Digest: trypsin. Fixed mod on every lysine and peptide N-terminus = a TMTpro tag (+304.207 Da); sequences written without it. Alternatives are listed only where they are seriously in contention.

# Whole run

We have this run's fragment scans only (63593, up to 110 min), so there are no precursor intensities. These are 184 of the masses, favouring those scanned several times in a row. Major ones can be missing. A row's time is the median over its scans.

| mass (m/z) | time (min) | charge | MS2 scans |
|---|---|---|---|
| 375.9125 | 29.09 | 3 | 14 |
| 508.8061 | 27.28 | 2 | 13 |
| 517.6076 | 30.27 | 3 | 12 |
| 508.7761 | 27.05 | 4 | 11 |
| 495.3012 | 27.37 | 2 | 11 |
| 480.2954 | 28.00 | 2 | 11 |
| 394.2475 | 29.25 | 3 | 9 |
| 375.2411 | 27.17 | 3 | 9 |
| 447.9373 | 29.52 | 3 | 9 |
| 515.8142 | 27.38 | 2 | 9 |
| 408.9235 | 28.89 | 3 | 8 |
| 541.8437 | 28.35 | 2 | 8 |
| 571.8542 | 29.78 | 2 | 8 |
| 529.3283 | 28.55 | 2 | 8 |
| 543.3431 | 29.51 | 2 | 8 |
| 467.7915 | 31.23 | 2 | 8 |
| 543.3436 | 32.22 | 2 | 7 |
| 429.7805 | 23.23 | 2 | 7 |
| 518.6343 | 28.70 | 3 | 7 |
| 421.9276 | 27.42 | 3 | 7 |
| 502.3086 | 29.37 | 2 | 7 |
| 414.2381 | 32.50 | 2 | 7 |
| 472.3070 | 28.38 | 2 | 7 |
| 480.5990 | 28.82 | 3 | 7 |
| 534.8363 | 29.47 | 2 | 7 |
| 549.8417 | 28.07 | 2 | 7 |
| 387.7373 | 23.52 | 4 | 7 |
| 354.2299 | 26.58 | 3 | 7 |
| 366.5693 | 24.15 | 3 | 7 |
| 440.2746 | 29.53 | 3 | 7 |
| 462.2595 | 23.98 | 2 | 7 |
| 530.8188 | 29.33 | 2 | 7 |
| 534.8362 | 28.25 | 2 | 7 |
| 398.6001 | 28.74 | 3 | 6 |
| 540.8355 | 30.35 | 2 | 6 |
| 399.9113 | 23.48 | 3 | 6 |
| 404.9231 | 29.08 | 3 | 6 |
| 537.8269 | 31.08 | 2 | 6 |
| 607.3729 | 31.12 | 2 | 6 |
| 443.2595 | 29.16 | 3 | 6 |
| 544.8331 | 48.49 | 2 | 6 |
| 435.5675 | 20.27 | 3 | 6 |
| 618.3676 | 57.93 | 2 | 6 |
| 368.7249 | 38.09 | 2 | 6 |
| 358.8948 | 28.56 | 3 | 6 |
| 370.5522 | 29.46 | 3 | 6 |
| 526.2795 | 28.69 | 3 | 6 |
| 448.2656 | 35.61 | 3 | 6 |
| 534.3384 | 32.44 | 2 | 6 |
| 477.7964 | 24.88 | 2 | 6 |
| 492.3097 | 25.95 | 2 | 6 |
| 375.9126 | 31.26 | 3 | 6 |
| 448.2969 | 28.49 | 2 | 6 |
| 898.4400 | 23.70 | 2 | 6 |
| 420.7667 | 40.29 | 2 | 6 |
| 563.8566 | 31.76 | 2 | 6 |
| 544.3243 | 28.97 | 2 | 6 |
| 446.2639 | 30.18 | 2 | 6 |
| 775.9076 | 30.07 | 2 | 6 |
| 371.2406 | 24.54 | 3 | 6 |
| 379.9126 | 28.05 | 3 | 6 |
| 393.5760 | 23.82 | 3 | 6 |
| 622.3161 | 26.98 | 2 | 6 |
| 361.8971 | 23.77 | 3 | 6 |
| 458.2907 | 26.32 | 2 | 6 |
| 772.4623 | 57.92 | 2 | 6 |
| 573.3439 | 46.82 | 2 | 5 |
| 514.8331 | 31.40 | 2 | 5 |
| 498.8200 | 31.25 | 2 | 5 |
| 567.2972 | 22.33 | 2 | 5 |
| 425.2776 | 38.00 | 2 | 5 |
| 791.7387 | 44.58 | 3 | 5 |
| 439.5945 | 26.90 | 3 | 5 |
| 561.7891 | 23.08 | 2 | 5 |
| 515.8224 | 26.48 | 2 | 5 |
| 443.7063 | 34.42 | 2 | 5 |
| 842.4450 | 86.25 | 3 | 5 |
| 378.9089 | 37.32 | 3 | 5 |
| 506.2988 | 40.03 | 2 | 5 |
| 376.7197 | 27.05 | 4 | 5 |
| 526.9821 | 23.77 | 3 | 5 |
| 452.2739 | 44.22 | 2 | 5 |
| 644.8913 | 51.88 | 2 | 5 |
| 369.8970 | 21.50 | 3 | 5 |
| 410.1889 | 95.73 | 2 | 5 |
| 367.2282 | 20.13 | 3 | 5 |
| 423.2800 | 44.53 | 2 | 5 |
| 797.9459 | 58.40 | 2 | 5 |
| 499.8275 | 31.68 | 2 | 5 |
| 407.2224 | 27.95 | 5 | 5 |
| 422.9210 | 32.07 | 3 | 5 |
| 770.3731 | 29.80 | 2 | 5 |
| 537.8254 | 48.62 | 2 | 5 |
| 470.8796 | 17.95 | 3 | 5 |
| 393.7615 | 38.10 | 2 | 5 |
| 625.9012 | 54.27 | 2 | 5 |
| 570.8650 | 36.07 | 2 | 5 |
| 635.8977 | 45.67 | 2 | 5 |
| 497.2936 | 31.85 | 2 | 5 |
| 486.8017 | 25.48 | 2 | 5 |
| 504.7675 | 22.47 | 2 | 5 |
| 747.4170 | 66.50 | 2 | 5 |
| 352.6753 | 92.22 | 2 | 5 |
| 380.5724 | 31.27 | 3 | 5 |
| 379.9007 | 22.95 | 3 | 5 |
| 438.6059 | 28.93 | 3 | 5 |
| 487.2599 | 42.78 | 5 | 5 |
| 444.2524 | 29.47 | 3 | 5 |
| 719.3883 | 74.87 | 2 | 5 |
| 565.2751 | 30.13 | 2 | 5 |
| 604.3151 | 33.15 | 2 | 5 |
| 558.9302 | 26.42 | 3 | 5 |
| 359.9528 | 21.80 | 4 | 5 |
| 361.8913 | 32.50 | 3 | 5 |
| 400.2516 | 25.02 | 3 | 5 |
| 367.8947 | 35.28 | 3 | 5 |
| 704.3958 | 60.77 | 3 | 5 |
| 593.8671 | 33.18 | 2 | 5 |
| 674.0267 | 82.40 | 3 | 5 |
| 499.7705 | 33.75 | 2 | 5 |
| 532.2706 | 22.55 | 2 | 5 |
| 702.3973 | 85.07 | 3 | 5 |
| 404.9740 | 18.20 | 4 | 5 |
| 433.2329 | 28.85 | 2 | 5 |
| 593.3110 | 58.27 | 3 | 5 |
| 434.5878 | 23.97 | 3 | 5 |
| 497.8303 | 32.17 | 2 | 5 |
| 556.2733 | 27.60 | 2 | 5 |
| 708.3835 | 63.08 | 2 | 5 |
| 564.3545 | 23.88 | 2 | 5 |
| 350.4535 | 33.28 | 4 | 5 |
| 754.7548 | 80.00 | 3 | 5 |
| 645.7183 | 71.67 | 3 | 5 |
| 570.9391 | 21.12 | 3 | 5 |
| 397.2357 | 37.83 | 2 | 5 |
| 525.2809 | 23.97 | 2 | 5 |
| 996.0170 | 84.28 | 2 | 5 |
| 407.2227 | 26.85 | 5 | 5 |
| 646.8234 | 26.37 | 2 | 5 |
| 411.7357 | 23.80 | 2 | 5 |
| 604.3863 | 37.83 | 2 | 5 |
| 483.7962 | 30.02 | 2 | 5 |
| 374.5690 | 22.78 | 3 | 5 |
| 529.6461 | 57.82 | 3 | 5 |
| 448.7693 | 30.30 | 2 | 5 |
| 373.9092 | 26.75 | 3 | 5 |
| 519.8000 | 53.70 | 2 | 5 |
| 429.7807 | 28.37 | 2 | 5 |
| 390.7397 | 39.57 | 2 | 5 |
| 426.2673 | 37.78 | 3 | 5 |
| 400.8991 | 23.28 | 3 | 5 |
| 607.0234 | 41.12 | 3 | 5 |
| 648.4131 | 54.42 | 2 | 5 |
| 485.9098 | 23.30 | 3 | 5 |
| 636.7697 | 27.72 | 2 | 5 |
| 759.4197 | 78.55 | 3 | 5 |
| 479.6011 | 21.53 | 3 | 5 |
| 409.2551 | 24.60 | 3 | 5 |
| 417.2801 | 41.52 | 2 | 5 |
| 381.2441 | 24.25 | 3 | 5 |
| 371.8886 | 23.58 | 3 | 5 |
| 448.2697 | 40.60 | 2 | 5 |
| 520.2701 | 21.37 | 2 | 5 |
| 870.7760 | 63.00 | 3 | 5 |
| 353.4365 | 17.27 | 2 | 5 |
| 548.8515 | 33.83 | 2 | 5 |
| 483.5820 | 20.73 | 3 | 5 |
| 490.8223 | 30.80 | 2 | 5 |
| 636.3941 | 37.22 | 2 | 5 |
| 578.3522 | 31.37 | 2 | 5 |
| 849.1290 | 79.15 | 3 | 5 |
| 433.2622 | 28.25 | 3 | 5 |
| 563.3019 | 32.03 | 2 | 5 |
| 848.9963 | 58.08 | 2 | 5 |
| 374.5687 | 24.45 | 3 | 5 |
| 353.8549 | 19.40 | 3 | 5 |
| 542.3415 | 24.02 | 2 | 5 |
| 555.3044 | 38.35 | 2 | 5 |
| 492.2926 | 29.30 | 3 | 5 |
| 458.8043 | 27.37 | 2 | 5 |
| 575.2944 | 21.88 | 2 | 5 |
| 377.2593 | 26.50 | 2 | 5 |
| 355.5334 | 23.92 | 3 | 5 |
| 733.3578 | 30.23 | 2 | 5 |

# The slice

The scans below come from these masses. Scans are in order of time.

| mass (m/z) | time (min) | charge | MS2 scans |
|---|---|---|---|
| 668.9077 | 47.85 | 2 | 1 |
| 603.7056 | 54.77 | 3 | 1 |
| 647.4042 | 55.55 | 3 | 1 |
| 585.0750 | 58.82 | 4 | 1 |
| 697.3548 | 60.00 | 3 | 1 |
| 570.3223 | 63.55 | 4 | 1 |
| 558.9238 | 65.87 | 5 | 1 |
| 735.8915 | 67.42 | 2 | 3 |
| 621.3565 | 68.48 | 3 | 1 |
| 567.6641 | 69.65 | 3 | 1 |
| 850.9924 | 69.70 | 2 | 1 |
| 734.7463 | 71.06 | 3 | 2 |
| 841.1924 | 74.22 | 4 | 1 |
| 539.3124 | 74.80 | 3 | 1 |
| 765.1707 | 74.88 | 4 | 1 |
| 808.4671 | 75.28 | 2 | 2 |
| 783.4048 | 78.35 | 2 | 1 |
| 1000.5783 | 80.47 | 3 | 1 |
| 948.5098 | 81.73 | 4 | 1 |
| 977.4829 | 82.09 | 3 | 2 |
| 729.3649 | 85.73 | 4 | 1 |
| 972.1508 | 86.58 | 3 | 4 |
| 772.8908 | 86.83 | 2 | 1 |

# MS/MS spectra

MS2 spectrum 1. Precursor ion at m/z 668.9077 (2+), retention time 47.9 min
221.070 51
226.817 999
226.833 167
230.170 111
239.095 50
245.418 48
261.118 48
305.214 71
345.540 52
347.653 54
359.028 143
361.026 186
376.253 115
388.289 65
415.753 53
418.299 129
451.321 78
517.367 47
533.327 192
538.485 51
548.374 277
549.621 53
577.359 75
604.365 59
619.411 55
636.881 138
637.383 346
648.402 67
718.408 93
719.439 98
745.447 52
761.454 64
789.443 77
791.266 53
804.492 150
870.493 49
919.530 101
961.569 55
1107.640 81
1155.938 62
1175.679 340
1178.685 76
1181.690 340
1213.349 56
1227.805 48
Identified fragments:
- y1 +K, 451.321
- y2 +P, 548.374
- y3 +A, 619.411
- y5 +AN, 804.492
- b1 +L, 418.299
- b2 +N(deam), 533.327
- b3 +A, 604.365
- b4 +N, 718.408
- b5 +A, 789.443
- a5, 761.454
- intact tag, 305.214
Candidates:
* LN(deam)ANAPK (prob. 0.99)

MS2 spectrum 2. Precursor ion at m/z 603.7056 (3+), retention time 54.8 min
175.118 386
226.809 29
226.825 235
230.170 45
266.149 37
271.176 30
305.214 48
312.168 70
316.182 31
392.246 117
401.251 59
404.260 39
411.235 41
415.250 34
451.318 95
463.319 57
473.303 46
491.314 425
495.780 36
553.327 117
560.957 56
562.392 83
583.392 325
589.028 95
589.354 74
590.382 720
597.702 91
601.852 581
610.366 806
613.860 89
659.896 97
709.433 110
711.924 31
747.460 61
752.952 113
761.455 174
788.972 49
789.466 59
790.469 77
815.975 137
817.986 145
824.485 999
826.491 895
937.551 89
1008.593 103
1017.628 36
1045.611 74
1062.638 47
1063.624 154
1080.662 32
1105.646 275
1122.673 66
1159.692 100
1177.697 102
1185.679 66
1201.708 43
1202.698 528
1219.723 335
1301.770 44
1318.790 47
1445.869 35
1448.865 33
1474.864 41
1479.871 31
Identified fragments:
- y1 +R, 175.118
- y5, 583.392
- y10, 1122.673
- y11 +P, 1219.723
- y11^2, 610.366
- y12 +V, 1318.790
- y12^2, 659.896
- y13^2 +V, 709.433
- b1 +S, 392.246
- b2 +V, 491.314
- b3 +V, 590.382
- b9^2, 613.860
- b11^2 +PV, 711.924
- b12^2 +V, 761.455
- y2-17, 271.176
- y8-17, 937.551
- y9-17, 1008.593
- y10-17, 1105.646
- y10-17^2, 553.327
- y11-18, 1201.708
- y11-17, 1202.698
- y11-17^2, 601.852
- y12-17, 1301.770
- b2-18, 473.303
- a2, 463.319
- a3, 562.392
- precursor-18^3, 597.702
- int(PPA), 266.149
- intact tag, 305.214
Candidates:
* SVVPPATNRPVVLR (prob. 0.99)

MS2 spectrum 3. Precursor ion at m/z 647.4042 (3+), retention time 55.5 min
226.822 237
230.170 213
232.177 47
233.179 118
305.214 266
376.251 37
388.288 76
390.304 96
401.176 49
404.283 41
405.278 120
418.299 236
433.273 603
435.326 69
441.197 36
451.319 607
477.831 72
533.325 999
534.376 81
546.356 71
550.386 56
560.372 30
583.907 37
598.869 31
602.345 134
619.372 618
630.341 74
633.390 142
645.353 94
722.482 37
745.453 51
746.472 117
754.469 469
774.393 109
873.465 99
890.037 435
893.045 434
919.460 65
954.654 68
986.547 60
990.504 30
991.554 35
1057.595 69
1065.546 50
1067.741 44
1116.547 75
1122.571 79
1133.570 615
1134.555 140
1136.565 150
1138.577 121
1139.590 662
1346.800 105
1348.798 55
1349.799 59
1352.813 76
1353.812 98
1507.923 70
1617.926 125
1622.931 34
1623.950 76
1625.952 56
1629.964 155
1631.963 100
Identified fragments:
- y1 +K, 451.319
- y3 +AK, 954.654
- y3^2, 477.831
- y4 +L, 1067.741
- y4^2, 534.376
- y5^2 +V, 583.907
- y8 +PDE, 1507.923
- y8^2, 754.469
- b1 +Q, 433.273
- b3 +PD, 645.353
- b4 +E, 774.393
- b5 +V, 873.465
- b6 +L, 986.547
- b7 +A, 1057.595
- b8^2 +K, 745.453
- a1, 405.278
- int(PDEV), 441.197
- intact tag, 305.214
Candidates:
* QPDEVLAKK (prob. 0.99)
Probable co-eluting peptide: ASGLLMNER (2+, m/z 647.86): b4 633.390, b5 746.472, y8 919.460, b7 991.554

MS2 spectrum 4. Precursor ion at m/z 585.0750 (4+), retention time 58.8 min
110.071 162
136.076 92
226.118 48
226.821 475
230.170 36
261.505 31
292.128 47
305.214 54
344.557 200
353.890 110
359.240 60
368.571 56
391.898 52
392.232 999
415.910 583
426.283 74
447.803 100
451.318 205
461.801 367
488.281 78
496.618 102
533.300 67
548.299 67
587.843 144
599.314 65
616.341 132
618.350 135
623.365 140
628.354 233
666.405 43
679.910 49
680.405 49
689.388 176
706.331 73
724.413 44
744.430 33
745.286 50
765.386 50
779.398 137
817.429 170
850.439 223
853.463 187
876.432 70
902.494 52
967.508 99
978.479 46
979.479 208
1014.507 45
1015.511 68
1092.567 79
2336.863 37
Identified fragments:
- y3 +AIR, 359.240
- y4 +E, 488.281
- y5 +Q, 616.341
- y6 +Y, 779.398
- y7 +A, 850.439
- y8 +E, 979.479
- y9 +L, 1092.567
- b2^2 +KN, 426.283
- b3^2 +A, 461.801
- b4^3 +H, 353.890
- b5^2 +D, 587.843
- b5^3, 392.232
- b6^2 +A, 623.365
- b6^3, 415.910
- b7^2 +L, 679.910
- b8^2 +E, 744.430
- b8^3, 496.618
- y5-17, 599.314
- int(YQ), 292.128
- immonium H, 110.071
- immonium Y, 136.076
- intact tag, 305.214
Candidates:
* KNAHDALEAYQEAIR (prob. 0.99)

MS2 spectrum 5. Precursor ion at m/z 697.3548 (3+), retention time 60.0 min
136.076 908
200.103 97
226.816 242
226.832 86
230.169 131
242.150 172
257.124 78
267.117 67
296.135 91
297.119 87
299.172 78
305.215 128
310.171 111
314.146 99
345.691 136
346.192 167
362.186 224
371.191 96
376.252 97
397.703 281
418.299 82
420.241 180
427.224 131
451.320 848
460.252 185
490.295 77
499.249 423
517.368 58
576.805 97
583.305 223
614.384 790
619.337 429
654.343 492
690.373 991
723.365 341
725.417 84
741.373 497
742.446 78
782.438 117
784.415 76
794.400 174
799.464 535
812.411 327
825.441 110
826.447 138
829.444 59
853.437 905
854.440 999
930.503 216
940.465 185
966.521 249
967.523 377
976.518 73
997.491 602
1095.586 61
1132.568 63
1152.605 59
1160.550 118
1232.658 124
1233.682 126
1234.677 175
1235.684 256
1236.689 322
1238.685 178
Identified fragments:
- y1 +K, 451.320
- y2 +Y, 614.384
- y3 +Q, 742.446
- y4 +G, 799.464
- y5 +M, 930.503
- b1 +D, 420.241
- b2 +Y, 583.305
- b3 +A, 654.343
- b4 +S, 741.373
- b5 +A, 812.411
- b6 +Q, 940.465
- b7 +G, 997.491
- b8 +Y, 1160.550
- y3-17, 725.417
- y4-17, 782.438
- b4-18, 723.365
- b5-18, 794.400
- a5, 784.415
- int(AQ), 200.103
- int(AQG), 257.124
- immonium Y, 136.076
- intact tag, 305.215
Candidates:
* DYASAQGYMGQYK (prob. 0.99)

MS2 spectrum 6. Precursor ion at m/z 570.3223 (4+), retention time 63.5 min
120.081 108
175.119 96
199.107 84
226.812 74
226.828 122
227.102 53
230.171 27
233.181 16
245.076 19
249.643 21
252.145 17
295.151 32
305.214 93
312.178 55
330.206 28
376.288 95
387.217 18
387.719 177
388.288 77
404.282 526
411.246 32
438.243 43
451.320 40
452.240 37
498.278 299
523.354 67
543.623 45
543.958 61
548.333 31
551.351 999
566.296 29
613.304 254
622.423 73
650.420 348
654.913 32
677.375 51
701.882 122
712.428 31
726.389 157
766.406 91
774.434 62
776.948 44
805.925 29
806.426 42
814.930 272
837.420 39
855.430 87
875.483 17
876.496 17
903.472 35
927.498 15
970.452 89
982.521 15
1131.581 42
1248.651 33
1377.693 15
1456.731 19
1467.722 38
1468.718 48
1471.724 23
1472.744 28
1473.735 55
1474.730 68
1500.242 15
Identified fragments:
- y1 +R, 175.119
- y2 +H, 312.178
- y3 +V, 411.246
- y4 +S, 498.278
- y4^2, 249.643
- y5 +D, 613.304
- y6 +L, 726.389
- y7 +E, 855.430
- y8 +D, 970.452
- y9^2 +K, 701.882
- y10^2 +E, 766.406
- y11^2 +P, 814.930
- y11^3, 543.623
- b1 +V, 404.282
- b2 +F, 551.351
- b3 +V, 650.420
- b6^2 +PEK, 654.913
- b7^2 +D, 712.428
- b8^2 +E, 776.948
- y2-17, 295.151
- y7-18, 837.420
- y11-18^2, 805.925
- a1, 376.288
- a2, 523.354
- a3, 622.423
- int(PE-28), 199.107
- int(PE), 227.102
- int(DE), 245.076
- int(KD), 548.333
- int(EKD), 677.375
- int(PEKD), 774.434
- int(EKDE), 806.426
- int(PEKDE), 903.472
- immonium F, 120.081
- intact tag, 305.214
- y11^3 M+1, 543.958
Candidates:
* VFVPEKDELDSVHR (prob. 0.99)

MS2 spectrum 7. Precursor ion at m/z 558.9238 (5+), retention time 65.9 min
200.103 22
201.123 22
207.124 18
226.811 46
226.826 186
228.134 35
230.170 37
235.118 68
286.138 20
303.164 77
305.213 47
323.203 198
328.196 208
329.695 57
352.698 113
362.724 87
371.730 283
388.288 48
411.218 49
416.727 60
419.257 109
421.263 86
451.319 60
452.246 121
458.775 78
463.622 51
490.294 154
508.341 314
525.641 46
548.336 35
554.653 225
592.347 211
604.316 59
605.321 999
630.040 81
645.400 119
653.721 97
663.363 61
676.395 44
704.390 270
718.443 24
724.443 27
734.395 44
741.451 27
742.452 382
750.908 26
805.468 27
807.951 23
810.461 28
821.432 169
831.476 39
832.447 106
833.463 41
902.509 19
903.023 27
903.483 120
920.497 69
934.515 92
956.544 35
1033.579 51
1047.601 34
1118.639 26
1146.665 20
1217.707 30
Identified fragments:
- y1 +K, 451.319
- y2 +G, 508.341
- y3 +H, 645.400
- y3^2, 323.203
- y4 +P, 742.452
- y4^2, 371.730
- y5^2 +V, 421.263
- y6 +D, 956.544
- y7^3 +K, 463.622
- y9^3 +AD, 525.641
- y10^2 +S, 831.476
- y10^3, 554.653
- y11^3 +I, 592.347
- y12^3 +I, 630.040
- y13^3 +A, 653.721
- b1 +N, 419.257
- b2 +A, 490.294
- b3 +D, 605.321
- b4 +V, 704.390
- b5 +Q, 832.447
- b6 +A, 903.483
- y4-18, 724.443
- a4, 676.395
- int(QA), 200.103
- int(IS), 201.123
- int(PH-28), 207.124
- int(VQ), 228.134
- int(PH), 235.118
- int(ADV), 286.138
- int(DK), 548.336
- int(DKD), 663.363
- int(ADKD), 734.395
- intact tag, 305.213
Candidates:
* NADVQAIISADKDVPHGK (prob. 0.99)

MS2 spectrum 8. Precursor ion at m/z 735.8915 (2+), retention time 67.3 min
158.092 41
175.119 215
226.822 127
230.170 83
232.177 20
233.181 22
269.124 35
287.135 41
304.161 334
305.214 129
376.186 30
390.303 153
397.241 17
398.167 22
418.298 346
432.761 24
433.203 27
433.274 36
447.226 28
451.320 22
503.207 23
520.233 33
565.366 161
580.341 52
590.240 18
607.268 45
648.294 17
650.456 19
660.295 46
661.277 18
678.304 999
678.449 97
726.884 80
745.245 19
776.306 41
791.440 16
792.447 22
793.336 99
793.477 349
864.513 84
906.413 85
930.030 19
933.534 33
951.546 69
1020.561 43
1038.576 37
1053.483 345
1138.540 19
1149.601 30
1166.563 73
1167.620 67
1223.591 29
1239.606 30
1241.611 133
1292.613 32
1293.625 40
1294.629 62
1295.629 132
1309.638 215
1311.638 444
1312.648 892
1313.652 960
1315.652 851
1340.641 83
Identified fragments:
- y1 +R, 175.119
- y2 +E, 304.161
- y3 +E, 433.203
- y4 +S, 520.233
- y5 +S, 607.268
- y6 +A, 678.304
- y7 +D, 793.336
- y8 +L, 906.413
- y9 +F, 1053.483
- b1 +I, 418.298
- b2 +F, 565.366
- b3 +L, 678.449
- b4 +D, 793.477
- b5 +A, 864.513
- b6 +S, 951.546
- b7 +S, 1038.576
- b8 +E, 1167.620
- y1-17, 158.092
- y2-17, 287.135
- y4-17, 503.207
- y5-17, 590.240
- y6-18, 660.295
- y6-17, 661.277
- y7-17, 776.306
- b6-18, 933.534
- b7-18, 1020.561
- b8-18, 1149.601
- a1, 390.303
- a3, 650.456
- precursor-18^2, 726.884
- int(FLD), 376.186
- int(FLDA), 447.226
- intact tag, 305.214
Candidates:
* IFLDASSEER (prob. 0.99)

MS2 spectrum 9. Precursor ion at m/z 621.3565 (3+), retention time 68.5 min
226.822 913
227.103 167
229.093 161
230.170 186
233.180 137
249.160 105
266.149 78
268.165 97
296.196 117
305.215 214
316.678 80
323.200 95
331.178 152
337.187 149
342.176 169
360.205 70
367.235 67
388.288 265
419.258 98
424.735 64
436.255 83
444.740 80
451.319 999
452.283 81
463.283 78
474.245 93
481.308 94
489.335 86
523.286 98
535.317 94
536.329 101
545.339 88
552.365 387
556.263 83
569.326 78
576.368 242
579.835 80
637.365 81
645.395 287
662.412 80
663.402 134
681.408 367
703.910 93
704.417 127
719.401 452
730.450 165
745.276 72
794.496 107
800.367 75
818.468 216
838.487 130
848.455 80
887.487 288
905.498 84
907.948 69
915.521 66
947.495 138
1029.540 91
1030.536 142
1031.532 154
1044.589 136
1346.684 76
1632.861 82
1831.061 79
Identified fragments:
- y1 +K, 451.319
- y2 +T, 552.365
- y3 +E, 681.408
- y4 +I, 794.496
- y6 +SY, 1044.589
- b1 +N, 419.258
- b4 +SNV, 719.401
- b5 +V, 818.468
- b6 +S, 905.498
- y3-18, 663.402
- b6-18, 887.487
- intact tag, 305.215
Candidates:
* NSNVVSYIETK (prob. 0.99)

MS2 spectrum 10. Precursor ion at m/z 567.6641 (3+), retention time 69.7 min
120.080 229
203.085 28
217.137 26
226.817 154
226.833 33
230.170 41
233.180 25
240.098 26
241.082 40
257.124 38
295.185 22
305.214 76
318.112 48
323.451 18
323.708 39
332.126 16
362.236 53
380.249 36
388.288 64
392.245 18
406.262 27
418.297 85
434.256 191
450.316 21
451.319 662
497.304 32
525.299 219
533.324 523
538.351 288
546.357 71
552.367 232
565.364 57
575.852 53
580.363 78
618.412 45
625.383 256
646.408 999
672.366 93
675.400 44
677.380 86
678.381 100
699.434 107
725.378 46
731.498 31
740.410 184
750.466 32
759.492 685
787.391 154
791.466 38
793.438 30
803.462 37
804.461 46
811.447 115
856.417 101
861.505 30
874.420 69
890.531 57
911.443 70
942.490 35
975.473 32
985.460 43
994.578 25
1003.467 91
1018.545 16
Identified fragments:
- y1 +K, 451.319
- y2 +S, 538.351
- y3 +S, 625.383
- y4 +D, 740.410
- y5 +A, 811.447
- y6 +M, 942.490
- b1 +E, 434.256
- b2 +V, 533.324
- b3 +I, 646.408
- b4 +L, 759.492
- b5 +M, 890.531
- y5-18, 793.438
- a1, 406.262
- a3, 618.412
- a4, 731.498
- int(MA), 203.085
- int(MAD), 318.112
- intact tag, 305.214
Candidates:
* EVILMADSSK (prob. 0.99)

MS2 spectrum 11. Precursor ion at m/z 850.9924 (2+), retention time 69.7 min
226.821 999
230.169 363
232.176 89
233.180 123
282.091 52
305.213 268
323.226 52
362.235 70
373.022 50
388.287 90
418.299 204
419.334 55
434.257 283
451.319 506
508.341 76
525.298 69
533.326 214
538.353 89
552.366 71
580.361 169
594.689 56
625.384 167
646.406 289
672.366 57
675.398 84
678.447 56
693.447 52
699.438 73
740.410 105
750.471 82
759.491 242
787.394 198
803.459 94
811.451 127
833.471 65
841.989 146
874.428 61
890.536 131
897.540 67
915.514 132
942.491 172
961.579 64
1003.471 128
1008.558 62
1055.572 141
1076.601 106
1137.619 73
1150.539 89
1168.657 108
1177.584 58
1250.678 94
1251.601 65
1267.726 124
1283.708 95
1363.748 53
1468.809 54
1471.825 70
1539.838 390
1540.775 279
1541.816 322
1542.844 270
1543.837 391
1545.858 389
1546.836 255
Same neutral mass as scan 10, at another charge and at about the same time. Shared peaks include that scan's b4, b5, y1, y2, y3, y4, y5 and y6.
Identified fragments:
- y1 +K, 451.319
- y2 +S, 538.353
- y3 +S, 625.384
- y4 +D, 740.410
- y5 +A, 811.451
- y6 +M, 942.491
- y7 +L, 1055.572
- y8 +I, 1168.657
- y9 +V, 1267.726
- b1 +E, 434.257
- b2 +V, 533.326
- b3 +I, 646.406
- b4 +L, 759.491
- b5 +M, 890.536
- b6 +A, 961.579
- b7 +D, 1076.601
- precursor-18^2, 841.989
- intact tag, 305.213
Candidates:
* EVILMADSSK (prob. 0.99)

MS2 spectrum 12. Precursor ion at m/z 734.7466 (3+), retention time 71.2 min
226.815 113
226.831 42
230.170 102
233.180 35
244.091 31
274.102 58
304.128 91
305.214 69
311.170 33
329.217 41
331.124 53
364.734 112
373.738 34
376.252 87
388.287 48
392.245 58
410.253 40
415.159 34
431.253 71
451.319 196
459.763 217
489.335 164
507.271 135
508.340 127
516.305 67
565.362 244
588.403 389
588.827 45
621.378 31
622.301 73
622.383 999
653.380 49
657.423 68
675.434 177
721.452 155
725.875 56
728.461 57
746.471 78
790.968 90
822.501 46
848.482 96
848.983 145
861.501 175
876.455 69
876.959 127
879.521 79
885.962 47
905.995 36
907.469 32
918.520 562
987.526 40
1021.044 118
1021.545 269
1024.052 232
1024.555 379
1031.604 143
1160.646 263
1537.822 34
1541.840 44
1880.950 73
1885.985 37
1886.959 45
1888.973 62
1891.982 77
Identified fragments:
- y1 +K, 451.319
- y2 +G, 508.340
- y3 +G, 565.362
- y4 +G, 622.383
- y5 +V, 721.452
- y6 +T, 822.501
- y7 +G, 879.521
- b1 +A, 376.252
- b2 +L, 489.335
- b3 +V, 588.403
- b4 +S, 675.434
- b5 +A, 746.471
- b6 +D, 861.501
- b7 +G, 918.520
- b8 +L, 1031.604
- b9 +E, 1160.646
- b4-18, 657.423
- b5-18, 728.461
- int(ADG), 244.091
- int(SAD), 274.102
- int(SADG), 331.124
- intact tag, 305.214
Candidates:
* ALVSADGLEYGTVGGGK (prob. 0.99)

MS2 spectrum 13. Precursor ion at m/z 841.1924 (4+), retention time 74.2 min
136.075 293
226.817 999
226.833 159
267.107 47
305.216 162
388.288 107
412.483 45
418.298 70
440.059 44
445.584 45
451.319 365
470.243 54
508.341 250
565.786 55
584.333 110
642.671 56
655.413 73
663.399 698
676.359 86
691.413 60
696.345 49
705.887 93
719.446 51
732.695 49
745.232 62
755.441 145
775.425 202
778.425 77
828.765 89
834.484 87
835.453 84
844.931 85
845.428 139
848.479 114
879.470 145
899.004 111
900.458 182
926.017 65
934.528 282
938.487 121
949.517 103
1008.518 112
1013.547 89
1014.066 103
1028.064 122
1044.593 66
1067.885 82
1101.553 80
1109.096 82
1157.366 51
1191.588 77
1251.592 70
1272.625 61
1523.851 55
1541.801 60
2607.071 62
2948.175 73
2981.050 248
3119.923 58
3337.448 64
Identified fragments:
- y1 +K, 451.319
- y3 +PD, 663.399
- y4 +D, 778.425
- y5 +T, 879.470
- y6 +E, 1008.518
- b1 +I, 418.298
- b5, 834.484
- b6 +D, 949.517
- b7^2 +K, 691.413
- b8^2 +Q, 755.441
- b9^2 +W, 848.479
- b10^2 +T, 899.004
- b11^2 +A, 934.528
- b13^2 +WY, 1109.096
- b17^3, 900.458
- b11-17^2, 926.017
- immonium Y, 136.075
- intact tag, 305.216
Candidates:
* ISTVEDKQWTAWYHETDPDK (prob. 0.99)

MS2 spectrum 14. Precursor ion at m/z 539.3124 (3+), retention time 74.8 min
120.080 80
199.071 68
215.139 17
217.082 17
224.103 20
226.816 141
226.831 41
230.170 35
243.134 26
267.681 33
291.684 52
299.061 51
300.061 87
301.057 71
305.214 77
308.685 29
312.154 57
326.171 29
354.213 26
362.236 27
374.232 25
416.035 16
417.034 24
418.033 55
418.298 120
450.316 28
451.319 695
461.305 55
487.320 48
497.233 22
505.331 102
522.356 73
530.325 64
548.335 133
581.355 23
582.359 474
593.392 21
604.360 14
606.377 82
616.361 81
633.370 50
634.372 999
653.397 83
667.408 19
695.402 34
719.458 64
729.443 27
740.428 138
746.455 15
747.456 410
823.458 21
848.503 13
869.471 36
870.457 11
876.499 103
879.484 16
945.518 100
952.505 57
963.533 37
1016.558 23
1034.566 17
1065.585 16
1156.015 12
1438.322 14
Identified fragments:
- y1 +K, 451.319
- y2 +M, 582.359
- y2^2, 291.684
- y3 +A, 653.397
- y4 +S, 740.428
- y5 +E, 869.471
- b1 +L, 418.298
- b2 +S, 505.331
- b3 +E, 634.372
- b4 +I, 747.456
- b5 +E, 876.499
- b6 +S, 963.533
- b7 +A, 1034.566
- b2-18, 487.320
- b3-18, 616.361
- b4-18, 729.443
- b6-18, 945.518
- b7-18, 1016.558
- a3, 606.377
- a4, 719.458
- a5, 848.503
- int(SE-18), 199.071
- int(EI-28), 215.139
- int(SE), 217.082
- int(EI), 243.134
- intact tag, 305.214
Candidates:
* LSEIESAMK (prob. 0.99)

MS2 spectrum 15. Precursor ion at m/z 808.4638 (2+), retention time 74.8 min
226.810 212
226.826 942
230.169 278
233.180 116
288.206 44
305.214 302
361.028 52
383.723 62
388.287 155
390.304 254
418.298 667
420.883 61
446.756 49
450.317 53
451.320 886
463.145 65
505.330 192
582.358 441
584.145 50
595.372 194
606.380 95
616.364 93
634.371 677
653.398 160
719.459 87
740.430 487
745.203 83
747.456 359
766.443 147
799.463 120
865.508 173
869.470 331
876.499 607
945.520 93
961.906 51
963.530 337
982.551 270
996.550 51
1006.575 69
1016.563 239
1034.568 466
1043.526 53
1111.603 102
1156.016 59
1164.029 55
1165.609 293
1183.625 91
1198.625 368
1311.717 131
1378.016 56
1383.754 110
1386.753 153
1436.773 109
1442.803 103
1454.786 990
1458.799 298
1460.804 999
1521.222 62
The same neutral mass as scan 14, at another charge and at about the same time. Shared peaks include scan 14's b5, b6, b7, y1, y2, y3, y4 and y5.
Identified fragments:
- y1 +K, 451.320
- y2 +M, 582.358
- y3 +A, 653.398
- y4 +S, 740.430
- y5 +E, 869.470
- y6 +I, 982.551
- y7 +E, 1111.603
- y8 +S, 1198.625
- b1 +L, 418.298
- b2 +S, 505.330
- b3 +E, 634.371
- b4 +I, 747.456
- b5 +E, 876.499
- b6 +S, 963.530
- b7 +A, 1034.568
- b8 +M, 1165.609
- b3-18, 616.364
- b6-18, 945.520
- b7-18, 1016.563
- a1, 390.304
- a3, 606.380
- a4, 719.459
- a7, 1006.575
- precursor-18^2, 799.463
- intact tag, 305.214
Candidates:
* LSEIESAMK (prob. 0.99)

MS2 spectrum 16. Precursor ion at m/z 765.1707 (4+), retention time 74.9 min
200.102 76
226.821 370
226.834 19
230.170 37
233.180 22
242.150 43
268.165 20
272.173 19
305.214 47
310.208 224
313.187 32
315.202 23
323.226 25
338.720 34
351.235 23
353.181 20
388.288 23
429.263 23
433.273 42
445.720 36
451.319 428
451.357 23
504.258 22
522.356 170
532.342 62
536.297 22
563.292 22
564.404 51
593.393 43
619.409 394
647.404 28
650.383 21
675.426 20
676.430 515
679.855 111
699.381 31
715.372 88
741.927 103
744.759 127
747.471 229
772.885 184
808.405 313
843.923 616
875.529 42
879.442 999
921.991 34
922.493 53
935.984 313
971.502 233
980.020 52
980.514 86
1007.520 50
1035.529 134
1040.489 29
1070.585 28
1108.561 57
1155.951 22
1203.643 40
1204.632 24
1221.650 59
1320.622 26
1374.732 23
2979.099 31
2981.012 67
Identified fragments:
- y1 +K, 451.319
- y2 +A, 522.356
- y3 +P, 619.409
- y3^2, 310.208
- y4 +G, 676.430
- y4^2, 338.720
- y5 +A, 747.471
- y6 +Q, 875.529
- b1 +Q, 433.273
- b7, 1007.520
- b8 +T, 1108.561
- b9 +L, 1221.650
- b10^2 +H, 679.855
- b11^2 +A, 715.372
- b12^2 +D, 772.885
- b13^2 +A, 808.405
- b14^2 +A, 843.923
- b15^2 +A, 879.442
- b16^2 +L, 935.984
- b17^2 +A, 971.502
- b18^2 +Q, 1035.529
- b9-18, 1203.643
- int(AQ), 200.102
- int(QL), 242.150
- int(LAQ), 313.187
- intact tag, 305.214
Candidates:
* QMAESGVTLHADAAALAQLQAGPAK (prob. 0.99)

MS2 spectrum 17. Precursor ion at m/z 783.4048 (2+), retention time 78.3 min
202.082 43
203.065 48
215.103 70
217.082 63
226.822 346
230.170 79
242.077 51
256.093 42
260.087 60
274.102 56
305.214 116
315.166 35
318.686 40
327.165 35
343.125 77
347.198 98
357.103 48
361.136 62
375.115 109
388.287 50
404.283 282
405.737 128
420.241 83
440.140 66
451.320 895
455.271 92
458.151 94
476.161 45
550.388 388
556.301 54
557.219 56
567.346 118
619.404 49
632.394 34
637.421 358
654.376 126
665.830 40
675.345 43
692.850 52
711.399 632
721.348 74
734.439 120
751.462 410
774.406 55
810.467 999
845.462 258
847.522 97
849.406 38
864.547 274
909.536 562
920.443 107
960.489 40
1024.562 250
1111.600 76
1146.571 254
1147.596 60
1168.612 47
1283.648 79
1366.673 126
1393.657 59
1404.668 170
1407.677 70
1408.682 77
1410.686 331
Identified fragments:
- y8, 845.462
- y9 +D, 960.489
- y10 +W, 1146.571
- b1 +D, 420.241
- b3 +WD, 721.348
- b5 +AG, 849.406
- b6 +A, 920.443
- precursor-18^2, 774.406
- intact tag, 305.214
Candidates:
* DWDAGALTAWR (prob. 0.70)

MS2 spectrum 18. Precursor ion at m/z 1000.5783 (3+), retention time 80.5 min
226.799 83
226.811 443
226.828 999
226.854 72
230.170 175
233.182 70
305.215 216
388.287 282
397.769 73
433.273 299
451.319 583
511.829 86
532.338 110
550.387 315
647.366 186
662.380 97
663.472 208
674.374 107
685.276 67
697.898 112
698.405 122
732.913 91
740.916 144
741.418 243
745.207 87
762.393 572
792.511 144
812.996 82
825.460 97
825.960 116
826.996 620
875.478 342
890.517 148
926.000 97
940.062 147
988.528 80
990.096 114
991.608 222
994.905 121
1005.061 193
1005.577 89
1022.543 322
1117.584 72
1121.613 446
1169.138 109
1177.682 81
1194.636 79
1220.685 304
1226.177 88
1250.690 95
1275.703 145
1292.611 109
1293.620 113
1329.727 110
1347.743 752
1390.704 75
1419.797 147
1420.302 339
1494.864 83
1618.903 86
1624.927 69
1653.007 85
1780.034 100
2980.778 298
Identified fragments:
- y1 +K, 451.319
- y2 +V, 550.387
- y3 +L, 663.472
- y4 +E, 792.511
- y6 +AQ, 991.608
- y9 +SGD, 1250.690
- y10 +P, 1347.743
- y10^2, 674.374
- y11 +K, 1780.034
- y11^2, 890.517
- y12^2 +V, 940.062
- b1 +Q, 433.273
- b2 +V, 532.338
- b3 +D, 647.366
- b4 +D, 762.393
- b5 +I, 875.478
- b6 +F, 1022.543
- b7 +V, 1121.613
- b8 +V, 1220.685
- b9^2 +K, 826.996
- b13^2, 1005.061
- b16^2 +AQE, 1169.138
- y10-18, 1329.727
- y17-17^2, 1226.177
- y18-17^2, 1275.703
- precursor-17^3, 994.905
- intact tag, 305.215
Candidates:
* QVDDIFVVKPSGDAQELVK (prob. 0.99)

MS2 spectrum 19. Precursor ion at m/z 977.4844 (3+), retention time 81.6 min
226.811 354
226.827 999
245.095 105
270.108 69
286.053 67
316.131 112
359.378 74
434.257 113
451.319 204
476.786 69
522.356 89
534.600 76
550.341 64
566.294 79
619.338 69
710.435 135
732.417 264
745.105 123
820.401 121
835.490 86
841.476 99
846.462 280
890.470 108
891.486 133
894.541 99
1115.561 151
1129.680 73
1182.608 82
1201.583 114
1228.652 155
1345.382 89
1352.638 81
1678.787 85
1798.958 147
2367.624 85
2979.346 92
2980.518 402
Identified fragments:
- y1 +K, 451.319
- y2 +A, 522.356
- y4 +ST, 710.435
- y5 +M, 841.476
- y9, 1201.583
- b1 +E, 434.257
- b3 +NA, 619.338
- b4 +L, 732.417
- b5 +N, 846.462
- b8 +PGD, 1115.561
- b9 +L, 1228.652
- int(PGD), 270.108
- int(PM(ox)A), 316.131
Candidates:
* ENALNPGDLPM(ox)AWGN(deam)GMMSTAK (prob. 0.90)

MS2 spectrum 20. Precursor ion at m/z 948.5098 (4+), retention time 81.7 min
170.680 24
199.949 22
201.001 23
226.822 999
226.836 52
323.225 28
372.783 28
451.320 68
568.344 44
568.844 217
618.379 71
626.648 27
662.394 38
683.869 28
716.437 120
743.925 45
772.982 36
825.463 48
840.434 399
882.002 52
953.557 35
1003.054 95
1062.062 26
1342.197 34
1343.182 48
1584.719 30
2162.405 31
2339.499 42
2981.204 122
Identified fragments:
- y1 +K, 451.320
- y5, 953.557
- b6^2, 662.394
- b7^2 +Y, 743.925
- b8^2 +Y, 825.463
- b9^2 +I, 882.002
- b13^2, 1062.062
Candidates:
* ETQKDIYYITGDSLSQVSNSPYLEK (prob. 0.90)

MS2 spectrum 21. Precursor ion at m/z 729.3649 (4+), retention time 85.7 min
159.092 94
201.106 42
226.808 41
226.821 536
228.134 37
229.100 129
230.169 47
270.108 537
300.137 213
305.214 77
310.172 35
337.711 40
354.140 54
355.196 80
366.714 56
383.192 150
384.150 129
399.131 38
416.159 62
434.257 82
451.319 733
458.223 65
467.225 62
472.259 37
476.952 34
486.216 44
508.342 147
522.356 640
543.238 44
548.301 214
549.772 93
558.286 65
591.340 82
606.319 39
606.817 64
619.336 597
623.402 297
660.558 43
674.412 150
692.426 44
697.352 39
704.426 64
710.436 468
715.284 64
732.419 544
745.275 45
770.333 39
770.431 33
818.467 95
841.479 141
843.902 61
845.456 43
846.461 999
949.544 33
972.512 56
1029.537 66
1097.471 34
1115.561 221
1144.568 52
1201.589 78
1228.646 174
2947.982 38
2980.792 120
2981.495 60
Relative to scan 19, this peptide measures about 16.00 Da lighter. The peaks in common include that scan's b5, b8, b9, y1, y2, y4, y5 and y9.
Identified fragments:
- y1 +K, 451.319
- y2 +A, 522.356
- y3 +T, 623.402
- y4 +S, 710.436
- y5 +M, 841.479
- y6 +M, 972.512
- y7 +G, 1029.537
- y8 +N(deam), 1144.568
- y9 +G, 1201.589
- y13^2, 843.902
- b1 +E, 434.257
- b2 +N, 548.301
- b3 +A, 619.336
- b4 +L, 732.419
- b5 +N, 846.461
- b8 +PGD, 1115.561
- b9 +L, 1228.646
- y4-18, 692.426
- a3, 591.340
- a4, 704.426
- a5, 818.467
- int(PM-28), 201.106
- int(LN), 228.134
- int(PM), 229.100
- int(PGD), 270.108
- int(PMA), 300.137
- int(PGDL), 383.192
- int(NPGD), 384.150
- int(WGN(deam)G), 416.159
- int(PMAW), 486.216
- int(PMAWG), 543.238
- immonium W, 159.092
- intact tag, 305.214
Candidates:
* ENALNPGDLPMAWGN(deam)GMMSTAK (prob. 0.99)

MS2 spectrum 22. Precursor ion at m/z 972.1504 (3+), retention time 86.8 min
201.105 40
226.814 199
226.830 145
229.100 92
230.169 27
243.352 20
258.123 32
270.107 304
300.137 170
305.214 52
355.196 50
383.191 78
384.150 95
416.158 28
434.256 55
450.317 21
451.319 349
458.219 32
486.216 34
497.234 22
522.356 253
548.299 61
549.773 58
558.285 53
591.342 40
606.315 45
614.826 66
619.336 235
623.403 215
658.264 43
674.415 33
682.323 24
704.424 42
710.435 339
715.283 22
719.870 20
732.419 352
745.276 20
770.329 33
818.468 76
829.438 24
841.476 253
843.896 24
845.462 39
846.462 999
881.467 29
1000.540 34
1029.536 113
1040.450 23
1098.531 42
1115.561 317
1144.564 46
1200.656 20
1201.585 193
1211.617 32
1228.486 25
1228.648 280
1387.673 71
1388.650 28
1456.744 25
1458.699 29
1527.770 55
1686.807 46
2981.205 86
Same neutral mass as scan 21, in a different charge state. Recurring here: that scan's y2, y3, y4, y5, y7, y8, y9 and y13^2.
Identified fragments:
- y1 +K, 451.319
- y2 +A, 522.356
- y3 +T, 623.403
- y4 +S, 710.435
- y5 +M, 841.476
- y7 +GM, 1029.536
- y8 +N(deam), 1144.564
- y9 +G, 1201.585
- y10 +W, 1387.673
- y11 +A, 1458.699
- y13 +PM, 1686.807
- y13^2, 843.896
- b1 +E, 434.256
- b2 +N, 548.299
- b3 +A, 619.336
- b4 +L, 732.419
- b5 +N, 846.462
- b7 +PG, 1000.540
- b8 +D, 1115.561
- b9 +L, 1228.648
- b11 +PM, 1456.744
- b12 +A, 1527.770
- b5-17, 829.438
- b8-17, 1098.531
- b9-17, 1211.617
- a3, 591.342
- a4, 704.424
- a5, 818.468
- a9, 1200.656
- int(PM-28), 201.105
- int(PM), 229.100
- int(AW), 258.123
- int(PGD), 270.107
- int(PMA), 300.137
- int(PGDL), 383.191
- int(NPGD), 384.150
- int(WGN(deam)G), 416.158
- int(PMAW), 486.216
- int(PMAWGN(deam)), 658.264
- intact tag, 305.214
Candidates:
* ENALNPGDLPMAWGN(deam)GMMSTAK (prob. 0.99)

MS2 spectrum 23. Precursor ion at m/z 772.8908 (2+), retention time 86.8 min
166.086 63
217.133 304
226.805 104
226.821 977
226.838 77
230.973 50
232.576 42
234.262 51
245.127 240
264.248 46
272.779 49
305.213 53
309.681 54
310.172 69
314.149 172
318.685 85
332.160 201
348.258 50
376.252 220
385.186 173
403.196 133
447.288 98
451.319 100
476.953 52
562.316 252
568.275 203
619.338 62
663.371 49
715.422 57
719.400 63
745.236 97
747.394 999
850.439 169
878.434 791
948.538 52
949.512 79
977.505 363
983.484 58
Identified fragments:
- y1 +F, 166.086
- y5, 568.275
- b1 +A, 376.252
- b2 +A, 447.288
- b3 +D, 562.316
- b4 +G, 619.338
- b5 +Q, 747.394
- b6 +M, 878.434
- b7 +V, 977.505
- a1, 348.258
- a5, 719.400
- a6, 850.439
- a7, 949.512
- int(PF-28), 217.133
- int(PF), 245.127
- int(PFS-18), 314.149
- int(PFS), 332.160
- int(PFSA), 403.196
- intact tag, 305.213
Candidates:
* AADGQMVPFSAF (prob. 0.99)

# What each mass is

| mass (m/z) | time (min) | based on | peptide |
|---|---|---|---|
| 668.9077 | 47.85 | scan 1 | LN(deam)ANAPK |
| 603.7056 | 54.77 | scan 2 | SVVPPATNRPVVLR |
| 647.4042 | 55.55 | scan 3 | QPDEVLAKK |
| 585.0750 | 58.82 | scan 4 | KNAHDALEAYQEAIR |
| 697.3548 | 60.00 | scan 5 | DYASAQGYMGQYK |
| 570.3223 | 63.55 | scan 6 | VFVPEKDELDSVHR |
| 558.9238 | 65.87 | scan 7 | NADVQAIISADKDVPHGK |
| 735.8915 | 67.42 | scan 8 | IFLDASSEER |
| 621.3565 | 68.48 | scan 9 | NSNVVSYIETK |
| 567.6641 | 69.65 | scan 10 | EVILMADSSK |
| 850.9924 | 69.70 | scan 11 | EVILMADSSK |
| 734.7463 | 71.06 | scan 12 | ALVSADGLEYGTVGGGK |
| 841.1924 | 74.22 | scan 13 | ISTVEDKQWTAWYHETDPDK |
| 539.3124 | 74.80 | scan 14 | LSEIESAMK |
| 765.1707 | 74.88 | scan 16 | QMAESGVTLHADAAALAQLQAGPAK |
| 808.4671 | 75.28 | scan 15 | LSEIESAMK |
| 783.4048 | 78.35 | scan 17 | DWDAGALTAWR (uncertain) |
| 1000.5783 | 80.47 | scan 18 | QVDDIFVVKPSGDAQELVK |
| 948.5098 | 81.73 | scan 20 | ETQKDIYYITGDSLSQVSNSPYLEK |
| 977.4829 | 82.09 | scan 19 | ENALNPGDLPM(ox)AWGN(deam)GMMSTAK |
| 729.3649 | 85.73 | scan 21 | ENALNPGDLPMAWGN(deam)GMMSTAK |
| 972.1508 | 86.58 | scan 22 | ENALNPGDLPMAWGN(deam)GMMSTAK |
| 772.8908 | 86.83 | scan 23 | AADGQMVPFSAF |